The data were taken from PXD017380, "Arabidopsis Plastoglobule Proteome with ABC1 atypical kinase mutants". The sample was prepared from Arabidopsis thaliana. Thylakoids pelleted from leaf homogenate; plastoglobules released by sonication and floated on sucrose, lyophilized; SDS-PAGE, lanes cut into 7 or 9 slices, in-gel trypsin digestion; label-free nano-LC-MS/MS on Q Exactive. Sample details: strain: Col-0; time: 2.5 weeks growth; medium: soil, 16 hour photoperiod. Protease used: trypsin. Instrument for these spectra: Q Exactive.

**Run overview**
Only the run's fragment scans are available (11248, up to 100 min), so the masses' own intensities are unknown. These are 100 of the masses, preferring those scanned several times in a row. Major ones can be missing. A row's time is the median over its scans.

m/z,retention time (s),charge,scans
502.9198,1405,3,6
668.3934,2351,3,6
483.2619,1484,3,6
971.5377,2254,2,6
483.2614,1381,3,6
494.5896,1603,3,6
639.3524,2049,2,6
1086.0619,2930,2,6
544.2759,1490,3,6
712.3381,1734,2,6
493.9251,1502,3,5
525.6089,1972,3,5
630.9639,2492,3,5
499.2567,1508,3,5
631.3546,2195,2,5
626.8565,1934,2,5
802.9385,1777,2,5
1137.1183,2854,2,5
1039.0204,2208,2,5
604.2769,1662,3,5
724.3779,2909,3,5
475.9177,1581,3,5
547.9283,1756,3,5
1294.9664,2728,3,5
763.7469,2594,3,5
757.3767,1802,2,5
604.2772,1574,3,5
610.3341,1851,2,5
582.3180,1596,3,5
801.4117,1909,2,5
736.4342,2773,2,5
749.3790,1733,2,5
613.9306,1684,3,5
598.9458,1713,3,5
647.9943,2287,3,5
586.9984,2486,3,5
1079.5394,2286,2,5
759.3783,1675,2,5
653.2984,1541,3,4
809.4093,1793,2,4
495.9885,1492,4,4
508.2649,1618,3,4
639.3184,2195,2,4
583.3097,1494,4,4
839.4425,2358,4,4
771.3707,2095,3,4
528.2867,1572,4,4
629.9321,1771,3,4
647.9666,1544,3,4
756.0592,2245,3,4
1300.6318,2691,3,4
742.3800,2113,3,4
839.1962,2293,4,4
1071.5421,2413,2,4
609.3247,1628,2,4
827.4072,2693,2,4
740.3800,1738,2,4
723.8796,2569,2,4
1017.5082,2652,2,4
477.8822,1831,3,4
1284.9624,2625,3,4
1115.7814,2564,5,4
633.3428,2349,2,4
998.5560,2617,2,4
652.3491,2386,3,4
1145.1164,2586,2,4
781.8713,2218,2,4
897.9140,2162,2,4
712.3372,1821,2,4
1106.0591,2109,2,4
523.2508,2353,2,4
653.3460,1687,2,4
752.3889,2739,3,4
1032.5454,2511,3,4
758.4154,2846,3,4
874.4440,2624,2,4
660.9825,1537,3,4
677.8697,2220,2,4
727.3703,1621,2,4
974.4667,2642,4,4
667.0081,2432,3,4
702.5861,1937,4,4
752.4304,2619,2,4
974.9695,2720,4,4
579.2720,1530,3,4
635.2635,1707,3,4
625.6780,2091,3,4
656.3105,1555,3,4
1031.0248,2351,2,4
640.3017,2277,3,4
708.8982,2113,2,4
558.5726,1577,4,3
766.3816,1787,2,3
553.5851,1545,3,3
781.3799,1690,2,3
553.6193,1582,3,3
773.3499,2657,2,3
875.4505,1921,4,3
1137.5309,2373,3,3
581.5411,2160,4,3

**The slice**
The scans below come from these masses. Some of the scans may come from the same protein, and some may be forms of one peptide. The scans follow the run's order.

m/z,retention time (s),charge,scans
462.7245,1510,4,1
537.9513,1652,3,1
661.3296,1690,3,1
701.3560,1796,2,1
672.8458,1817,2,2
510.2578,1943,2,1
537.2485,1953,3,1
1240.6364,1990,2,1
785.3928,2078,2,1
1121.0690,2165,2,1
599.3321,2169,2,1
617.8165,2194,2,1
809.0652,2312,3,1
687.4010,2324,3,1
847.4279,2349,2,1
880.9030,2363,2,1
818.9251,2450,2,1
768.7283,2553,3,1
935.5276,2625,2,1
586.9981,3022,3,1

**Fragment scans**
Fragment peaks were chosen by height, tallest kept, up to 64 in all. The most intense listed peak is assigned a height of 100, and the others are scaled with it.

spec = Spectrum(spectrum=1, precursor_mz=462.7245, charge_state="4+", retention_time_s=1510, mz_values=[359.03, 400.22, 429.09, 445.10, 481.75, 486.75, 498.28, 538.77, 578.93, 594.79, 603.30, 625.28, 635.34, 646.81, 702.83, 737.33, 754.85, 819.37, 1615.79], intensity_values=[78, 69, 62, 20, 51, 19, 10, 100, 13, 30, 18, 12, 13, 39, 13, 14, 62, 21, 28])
Putative peptide: IPESESENYFHSRPR
Conf.: firm
Lower-ranked matches: n/a
Source protein: Pyridoxine/pyridoxamine 5'-phosphate oxidase 1, chloroplastic (PPOX1, Q9LTX3)
Ions assigned:
400.22: y6++
481.75: y7++
538.77: y8++
603.30: y9++
646.81: y10++
754.85: y12++
819.37: y13++
578.93: y14+++
498.28: y4-NH3
635.34: y5-NH3
625.28: b6-H2O

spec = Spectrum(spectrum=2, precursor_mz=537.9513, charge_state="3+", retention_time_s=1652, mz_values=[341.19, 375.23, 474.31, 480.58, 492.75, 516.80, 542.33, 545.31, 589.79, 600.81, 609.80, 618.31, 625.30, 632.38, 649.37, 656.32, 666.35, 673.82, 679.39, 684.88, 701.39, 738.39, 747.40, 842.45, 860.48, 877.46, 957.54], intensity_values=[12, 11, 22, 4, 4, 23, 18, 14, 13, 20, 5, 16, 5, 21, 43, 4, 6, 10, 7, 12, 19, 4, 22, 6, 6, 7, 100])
Putative peptide: GGEAPDKPIDSAVLSR
Conf.: good
Lower-ranked matches: n/a
Source protein: Calcium-dependent protein kinase 21 (CPK21, Q9ZSA2) (or a close relative)
Ions assigned:
632.38: y6
747.40: y7
860.48: y8
957.54: y9
649.37: y12++
684.88: y13++
341.19: internal-PDK

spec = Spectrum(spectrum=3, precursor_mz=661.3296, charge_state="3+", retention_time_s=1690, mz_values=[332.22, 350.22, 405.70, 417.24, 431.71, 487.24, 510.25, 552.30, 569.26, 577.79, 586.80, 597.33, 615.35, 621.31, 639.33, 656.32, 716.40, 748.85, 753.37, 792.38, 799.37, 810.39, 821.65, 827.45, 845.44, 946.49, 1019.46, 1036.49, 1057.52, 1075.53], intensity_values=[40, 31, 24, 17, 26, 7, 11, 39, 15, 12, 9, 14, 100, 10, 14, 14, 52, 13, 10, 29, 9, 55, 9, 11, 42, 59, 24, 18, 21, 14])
Putative peptide: HVLW[+15.9949]SNGPETETPTVGNK
Conf.: fair
Lower-ranked matches: n/a
Source protein: Allene oxide synthase, chloroplastic (CYP74A, Q96242), if the peptide is right
Ions assigned:
417.24: y4
615.35: y6
716.40: y7
845.44: y8
946.49: y9
1075.53: y10
586.80: y11++
350.22: b3
552.30: b4
639.33: b5
753.37: b6
810.39: b7
405.70: b7++
1036.49: b9
569.26: b10++
597.33: y6-H2O
827.45: y8-H2O
1057.52: y10-H2O
577.79: y11-H2O++
621.31: b5-H2O
792.38: b7-H2O
1019.46: b9-NH3

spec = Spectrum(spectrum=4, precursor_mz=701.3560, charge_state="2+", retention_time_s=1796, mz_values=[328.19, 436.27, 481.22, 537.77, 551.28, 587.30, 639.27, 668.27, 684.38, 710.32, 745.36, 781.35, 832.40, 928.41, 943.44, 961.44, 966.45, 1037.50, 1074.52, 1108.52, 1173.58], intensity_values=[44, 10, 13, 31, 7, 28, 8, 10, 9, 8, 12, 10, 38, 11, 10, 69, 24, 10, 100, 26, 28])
Putative peptide: DLVIESH[+57.0215]DAAFK
Conf.: fair
Lower-ranked matches: n/a
Source protein: Allene oxide synthase, chloroplastic (CYP74A, Q96242), if the peptide is right
Ions assigned:
551.28: y5
745.36: y6
832.40: y7
961.44: y8
481.22: y8++
1074.52: y9
537.77: y9++
1173.58: y10
587.30: y10++
328.19: b3
966.45: b8
1037.50: b9
1108.52: b10
943.44: y8-H2O

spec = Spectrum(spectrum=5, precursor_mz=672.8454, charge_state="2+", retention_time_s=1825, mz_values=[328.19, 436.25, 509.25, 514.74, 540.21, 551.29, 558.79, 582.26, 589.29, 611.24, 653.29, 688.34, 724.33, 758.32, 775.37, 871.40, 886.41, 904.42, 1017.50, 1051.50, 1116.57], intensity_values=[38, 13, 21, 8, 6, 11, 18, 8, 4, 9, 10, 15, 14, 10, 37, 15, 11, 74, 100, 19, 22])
Putative peptide: DLVIESHDAAFK
Conf.: firm
Lower-ranked matches: n/a
Source protein: Allene oxide synthase, chloroplastic (CYP74A, Q96242)
Ions assigned:
436.25: y4
551.29: y5
688.34: y6
775.37: y7
904.42: y8
1017.50: y9
509.25: y9++
1116.57: y10
558.79: y10++
328.19: b3
1051.50: b10
886.41: y8-H2O

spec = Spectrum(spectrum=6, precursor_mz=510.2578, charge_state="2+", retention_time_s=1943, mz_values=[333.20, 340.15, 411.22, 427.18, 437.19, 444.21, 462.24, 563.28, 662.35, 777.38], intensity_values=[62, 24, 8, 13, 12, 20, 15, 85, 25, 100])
Putative peptide: EIDVTEWK
Conf.: firm
Lower-ranked matches: n/a
Source protein: Leucine aminopeptidase 2, chloroplastic (LAP2, Q944P7) (or a close relative)
Ions assigned:
333.20: y2
462.24: y3
563.28: y4
662.35: y5
777.38: y6
340.15: b3-H2O

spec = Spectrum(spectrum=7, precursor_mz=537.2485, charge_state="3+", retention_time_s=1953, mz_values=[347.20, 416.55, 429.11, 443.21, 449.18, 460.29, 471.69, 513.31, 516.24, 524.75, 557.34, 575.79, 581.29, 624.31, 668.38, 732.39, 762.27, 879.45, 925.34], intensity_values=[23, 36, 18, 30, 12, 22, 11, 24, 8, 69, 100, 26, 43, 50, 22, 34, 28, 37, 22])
Putative peptide: AGEM[+15.9949]LYGYQPLATR with an aluminium ion in place of three protons (+23.958 Da) (unlocalised)
Conf.: tentative
Lower-ranked matches: n/a
Source protein: Allene oxide synthase, chloroplastic (CYP74A, Q96242), if the peptide is right
Ions assigned:
347.20: y3
460.29: y4
557.34: y5
429.11: b4
762.27: b7
925.34: b8
668.38: y6-NH3

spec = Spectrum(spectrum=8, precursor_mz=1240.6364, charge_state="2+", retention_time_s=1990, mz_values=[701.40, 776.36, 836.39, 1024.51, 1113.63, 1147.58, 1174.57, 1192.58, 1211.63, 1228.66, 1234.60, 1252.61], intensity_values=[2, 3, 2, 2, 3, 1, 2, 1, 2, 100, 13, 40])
Putative peptide: SSLGLSPPGNNLDELLHGNFDRK
Conf.: tentative
Lower-ranked matches: n/a
Source protein: RAF-like serine/threonine-protein kinase 24 (RAF24, O64768), if the peptide is right
Ions assigned:
1228.66: y10
1024.51: b11
1252.61: b13
1211.63: y10-NH3
1234.60: b13-H2O

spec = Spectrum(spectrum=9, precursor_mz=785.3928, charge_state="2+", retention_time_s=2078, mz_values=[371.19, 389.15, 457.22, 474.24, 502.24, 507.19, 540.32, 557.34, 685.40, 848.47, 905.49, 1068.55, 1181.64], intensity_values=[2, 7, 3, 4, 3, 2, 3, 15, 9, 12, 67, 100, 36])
Putative peptide: AGEMLYGYQPLATR
Conf.: good
Lower-ranked matches: n/a
Source protein: Allene oxide synthase, chloroplastic (CYP74A, Q96242)
Ions assigned:
557.34: y5
685.40: y6
848.47: y7
905.49: y8
1068.55: y9
1181.64: y10
389.15: b4
502.24: b5
540.32: y5-NH3
474.24: a5

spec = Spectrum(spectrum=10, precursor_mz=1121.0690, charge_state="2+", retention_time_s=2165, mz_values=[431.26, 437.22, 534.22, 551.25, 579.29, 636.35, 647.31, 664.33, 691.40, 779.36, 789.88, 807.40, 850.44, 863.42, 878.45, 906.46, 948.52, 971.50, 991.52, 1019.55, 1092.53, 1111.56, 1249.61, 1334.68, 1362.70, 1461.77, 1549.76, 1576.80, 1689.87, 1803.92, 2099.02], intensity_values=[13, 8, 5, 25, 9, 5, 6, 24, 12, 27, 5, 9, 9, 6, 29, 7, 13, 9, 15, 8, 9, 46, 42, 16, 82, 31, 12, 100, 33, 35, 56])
Putative peptide: GMEILEFSRWVLSASPFDR picked at isotope +1
Conf.: speculative
Lower-ranked matches: GMEILEFSRWLVSASPFDR picked at isotope +1, speculative
Source protein: Switch 2 (SWI2, F4I2H2), if the peptide is right
Ions assigned for the first candidate:
437.22: y3
779.36: y7
991.52: y9
1249.61: b10
1461.77: b12
1803.92: b16
1549.76: y13-H2O
1111.56: p-H2O++

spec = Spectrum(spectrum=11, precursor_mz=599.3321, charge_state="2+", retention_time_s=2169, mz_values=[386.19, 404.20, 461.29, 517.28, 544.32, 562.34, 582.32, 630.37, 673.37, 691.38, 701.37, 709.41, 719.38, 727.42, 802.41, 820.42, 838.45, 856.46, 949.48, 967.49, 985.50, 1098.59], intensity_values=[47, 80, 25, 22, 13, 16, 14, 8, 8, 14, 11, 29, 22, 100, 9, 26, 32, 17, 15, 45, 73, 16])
Putative peptide: VIEEPLIHTF
Conf.: firm
Lower-ranked matches: n/a
Source protein: Allene oxide synthase, chloroplastic (CYP74A, Q96242)
Ions assigned:
404.20: y3
517.28: y4
630.37: y5
727.42: y6
856.46: y7
985.50: y8
1098.59: y9
709.41: y6-H2O
838.45: y7-H2O
967.49: y8-H2O
461.29: internal-PLIH
562.34: internal-PLIHT

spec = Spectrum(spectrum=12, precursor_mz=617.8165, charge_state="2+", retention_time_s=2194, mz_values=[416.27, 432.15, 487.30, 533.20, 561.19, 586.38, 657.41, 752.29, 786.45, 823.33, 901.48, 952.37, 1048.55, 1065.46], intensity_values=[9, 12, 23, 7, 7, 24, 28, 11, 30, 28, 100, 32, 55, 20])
Putative peptide: WFDEAVAAGLR
Conf.: firm
Lower-ranked matches: n/a
Source protein: Pyridoxine/pyridoxamine 5'-phosphate oxidase 1, chloroplastic (PPOX1, Q9LTX3)
Ions assigned:
416.27: y4
487.30: y5
586.38: y6
657.41: y7
786.45: y8
901.48: y9
1048.55: y10

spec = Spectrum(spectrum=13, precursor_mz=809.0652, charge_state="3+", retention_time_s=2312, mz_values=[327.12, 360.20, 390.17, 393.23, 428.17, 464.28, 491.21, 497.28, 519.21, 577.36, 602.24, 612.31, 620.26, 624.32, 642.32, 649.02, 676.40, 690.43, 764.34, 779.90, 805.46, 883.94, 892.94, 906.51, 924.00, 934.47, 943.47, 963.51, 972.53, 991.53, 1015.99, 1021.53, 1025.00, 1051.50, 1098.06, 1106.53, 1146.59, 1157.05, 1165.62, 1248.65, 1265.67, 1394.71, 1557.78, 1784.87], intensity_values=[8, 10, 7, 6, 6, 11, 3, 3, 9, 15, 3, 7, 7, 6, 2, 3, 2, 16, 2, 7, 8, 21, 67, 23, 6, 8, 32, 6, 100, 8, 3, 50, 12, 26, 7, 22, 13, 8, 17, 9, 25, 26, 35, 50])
Putative peptide: unidentified

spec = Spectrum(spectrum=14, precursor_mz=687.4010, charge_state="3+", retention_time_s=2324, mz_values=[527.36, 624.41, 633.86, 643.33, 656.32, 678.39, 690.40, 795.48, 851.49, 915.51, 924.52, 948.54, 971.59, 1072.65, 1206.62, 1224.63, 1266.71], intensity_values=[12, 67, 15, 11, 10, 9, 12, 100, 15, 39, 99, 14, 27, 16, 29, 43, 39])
Putative peptide: VIEEPLIH[+57.0215]TFSLPPALVK
Conf.: tentative
Lower-ranked matches: n/a
Source protein: Allene oxide synthase, chloroplastic (CYP74A, Q96242), if the peptide is right
Ions assigned:
527.36: y5
624.41: y6
971.59: y9
1072.65: y10
1266.71: y11
633.86: y11++
690.40: y12++
795.48: y14++
924.52: y16++
851.49: y15-NH3++
915.51: y16-H2O++
948.54: b17-H2O++

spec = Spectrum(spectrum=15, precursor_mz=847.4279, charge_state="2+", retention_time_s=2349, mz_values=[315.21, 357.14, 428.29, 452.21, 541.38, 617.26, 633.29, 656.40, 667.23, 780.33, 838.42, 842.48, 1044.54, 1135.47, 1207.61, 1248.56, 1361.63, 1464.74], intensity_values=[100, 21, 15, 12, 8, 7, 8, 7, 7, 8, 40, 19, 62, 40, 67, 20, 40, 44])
Putative peptide: QTGSLYSDWDLLPAK
Conf.: good
Lower-ranked matches: n/a
Source protein: Calreticulin-1 (CRT1, O04151)
Ions assigned:
428.29: y4
656.40: y6
842.48: y7
1044.54: y9
1207.61: y10
1464.74: y13
357.14: b4-NH3
633.29: b6-NH3
1135.47: b10-H2O
1248.56: b11-H2O
1361.63: b12-H2O
838.42: p-H2O++

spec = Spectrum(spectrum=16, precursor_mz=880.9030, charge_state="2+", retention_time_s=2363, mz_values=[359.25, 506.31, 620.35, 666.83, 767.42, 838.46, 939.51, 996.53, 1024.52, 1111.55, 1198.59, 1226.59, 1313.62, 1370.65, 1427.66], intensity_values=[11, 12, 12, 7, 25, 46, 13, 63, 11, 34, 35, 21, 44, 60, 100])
Putative peptide: ADFGGS[+27.9949]SDGTAFNFLAR
Conf.: tentative
Lower-ranked matches: ADFGGSS[+27.9949]DGTAFNFLAR, tentative
Source protein: Allene oxide synthase, chloroplastic (CYP74A, Q96242)
Ions assigned for the first candidate:
506.31: y4
620.35: y5
767.42: y6
838.46: y7
939.51: y8
996.53: y9
1111.55: y10
1198.59: y11
1313.62: y12
1370.65: y13
1427.66: y14

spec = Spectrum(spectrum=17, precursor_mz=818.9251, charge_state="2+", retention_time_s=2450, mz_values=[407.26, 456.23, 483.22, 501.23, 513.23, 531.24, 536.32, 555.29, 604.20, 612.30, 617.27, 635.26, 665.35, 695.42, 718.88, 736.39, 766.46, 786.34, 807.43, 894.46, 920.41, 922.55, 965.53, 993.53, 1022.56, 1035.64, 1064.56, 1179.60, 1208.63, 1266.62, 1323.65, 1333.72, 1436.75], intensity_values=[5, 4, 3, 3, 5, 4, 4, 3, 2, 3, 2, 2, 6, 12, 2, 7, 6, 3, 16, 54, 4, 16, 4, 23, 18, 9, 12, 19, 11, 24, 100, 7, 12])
Putative peptide: ISIGSDAVSAAEEFIK
Conf.: firm
Lower-ranked matches: n/a
Source protein: Imidazole glycerol phosphate synthase hisHF, chloroplastic (HISN4, Q9SZ30)
Ions assigned:
407.26: y3
536.32: y4
665.35: y5
736.39: y6
807.43: y7
894.46: y8
993.53: y9
1064.56: y10
1179.60: y11
1266.62: y12
1323.65: y13
1436.75: y14
718.88: y14++
Apparently also in the isolation window: TGGLGDVLGGLPPALAAR (2+), giving b6 501.23, y7 695.42, y10 922.55, y11 1035.64

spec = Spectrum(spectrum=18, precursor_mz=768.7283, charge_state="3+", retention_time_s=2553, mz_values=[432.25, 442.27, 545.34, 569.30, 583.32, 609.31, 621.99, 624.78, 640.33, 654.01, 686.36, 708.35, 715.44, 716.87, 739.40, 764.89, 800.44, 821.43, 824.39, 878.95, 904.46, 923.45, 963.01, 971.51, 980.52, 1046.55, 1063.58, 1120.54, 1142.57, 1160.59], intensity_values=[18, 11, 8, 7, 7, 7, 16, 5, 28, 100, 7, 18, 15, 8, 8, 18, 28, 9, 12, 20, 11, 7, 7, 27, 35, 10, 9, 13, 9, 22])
Putative peptide: VNMPPGAFIAENPQVVALLDGK, carrying an aluminium ion in place of three protons (+23.958 Da) at an undetermined site
Conf.: tentative
Lower-ranked matches: n/a
Source protein: Allene oxide synthase, chloroplastic (CYP74A, Q96242), if the peptide is right
Ions assigned:
569.30: y5
640.33: y6
739.40: y7
1063.58: y10
980.52: y19++
654.01: y19+++
1046.55: y10-NH3
1160.59: y11-NH3
971.51: y19-H2O++

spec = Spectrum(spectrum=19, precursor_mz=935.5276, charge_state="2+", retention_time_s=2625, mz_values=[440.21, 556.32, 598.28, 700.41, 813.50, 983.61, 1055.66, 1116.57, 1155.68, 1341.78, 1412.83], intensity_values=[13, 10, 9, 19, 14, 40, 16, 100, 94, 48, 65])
Putative peptide: DAATVASVTAGILGGANIIR
Conf.: good
Lower-ranked matches: n/a
Source protein: Folate synthesis bifunctional protein, mitochondrial (MitHPPK/DHPS, Q9SZV3)
Ions assigned:
700.41: y7
813.50: y8
983.61: y10
1155.68: y12
1341.78: y14
1412.83: y15
440.21: b5-H2O
598.28: b7-H2O

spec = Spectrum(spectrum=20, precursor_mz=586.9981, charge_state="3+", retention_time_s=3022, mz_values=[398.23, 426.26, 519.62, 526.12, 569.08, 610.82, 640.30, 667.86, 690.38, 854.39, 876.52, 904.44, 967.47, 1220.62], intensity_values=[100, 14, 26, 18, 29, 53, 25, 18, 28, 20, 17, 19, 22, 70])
Putative peptide: VVLQVLFFEQMHLR
Conf.: speculative
Lower-ranked matches: n/a
Source protein: BTB/POZ domain-containing protein At3g44820 (At3g44820, Q9FYC8), if the peptide is right
Ions assigned:
1220.62: y9
610.82: y9++

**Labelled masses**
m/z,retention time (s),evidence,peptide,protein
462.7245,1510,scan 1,IPESESENYFHSRPR,PPOX1
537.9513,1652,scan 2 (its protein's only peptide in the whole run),GGEAPDKPIDSAVLSR,CPK21 (or a close relative) (rests on one peptide)
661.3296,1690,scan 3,HVLW[+15.9949]SNGPETETPTVGNK (uncertain),"CYP74A, if the peptide is right"
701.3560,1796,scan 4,DLVIESH[+57.0215]DAAFK (uncertain),"CYP74A, if the peptide is right"
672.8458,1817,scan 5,DLVIESHDAAFK,CYP74A
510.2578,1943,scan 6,EIDVTEWK,LAP2 (or a close relative)
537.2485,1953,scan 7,AGEM[+15.9949]LYGYQPLATR + an aluminium ion in place of three protons (+23.958 Da) (site open) (only a guess),"CYP74A, if the peptide is right"
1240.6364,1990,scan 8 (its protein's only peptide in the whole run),SSLGLSPPGNNLDELLHGNFDRK (uncertain),"RAF24, if the peptide is right (rests on one peptide)"
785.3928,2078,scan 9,AGEMLYGYQPLATR,CYP74A
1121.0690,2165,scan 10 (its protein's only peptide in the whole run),GMEILEFSRWVLSASPFDR picked at isotope +1 (only a guess),"SWI2, if the peptide is right (rests on one peptide)"
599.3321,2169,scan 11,VIEEPLIHTF,CYP74A
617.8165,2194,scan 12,WFDEAVAAGLR,PPOX1
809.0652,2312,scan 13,not assigned,-
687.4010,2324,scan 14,VIEEPLIH[+57.0215]TFSLPPALVK (only a guess),"CYP74A, if the peptide is right"
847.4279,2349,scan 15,QTGSLYSDWDLLPAK,CRT1
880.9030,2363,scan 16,ADFGGS[+27.9949]SDGTAFNFLAR (site uncertain),CYP74A
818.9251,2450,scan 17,ISIGSDAVSAAEEFIK,HISN4
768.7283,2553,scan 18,"VNMPPGAFIAENPQVVALLDGK and an aluminium ion in place of three protons (+23.958 Da), position not fixed by the fragments (only a guess)","CYP74A, if the peptide is right"
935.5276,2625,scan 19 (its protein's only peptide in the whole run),DAATVASVTAGILGGANIIR,MitHPPK/DHPS (rests on one peptide)
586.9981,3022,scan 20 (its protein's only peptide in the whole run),VVLQVLFFEQMHLR (only a guess),"At3g44820, if the peptide is right (rests on one peptide)"

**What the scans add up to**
- Scans 1 and 12: 2 peptides of Pyridoxine/pyridoxamine 5'-phosphate oxidase 1, chloroplastic (PPOX1, Q9LTX3). These scans cover residues 345-355 and 428-442 of its 530 residues.
- Scans 5, 9, 11 and 16: 4 peptides of Allene oxide synthase, chloroplastic (CYP74A, Q96242). These scans cover residues 207-223, 262-271, 398-409 and 412-425 of its 518 residues. Scans 3, 4, 7, 14 and 18 may belong here too.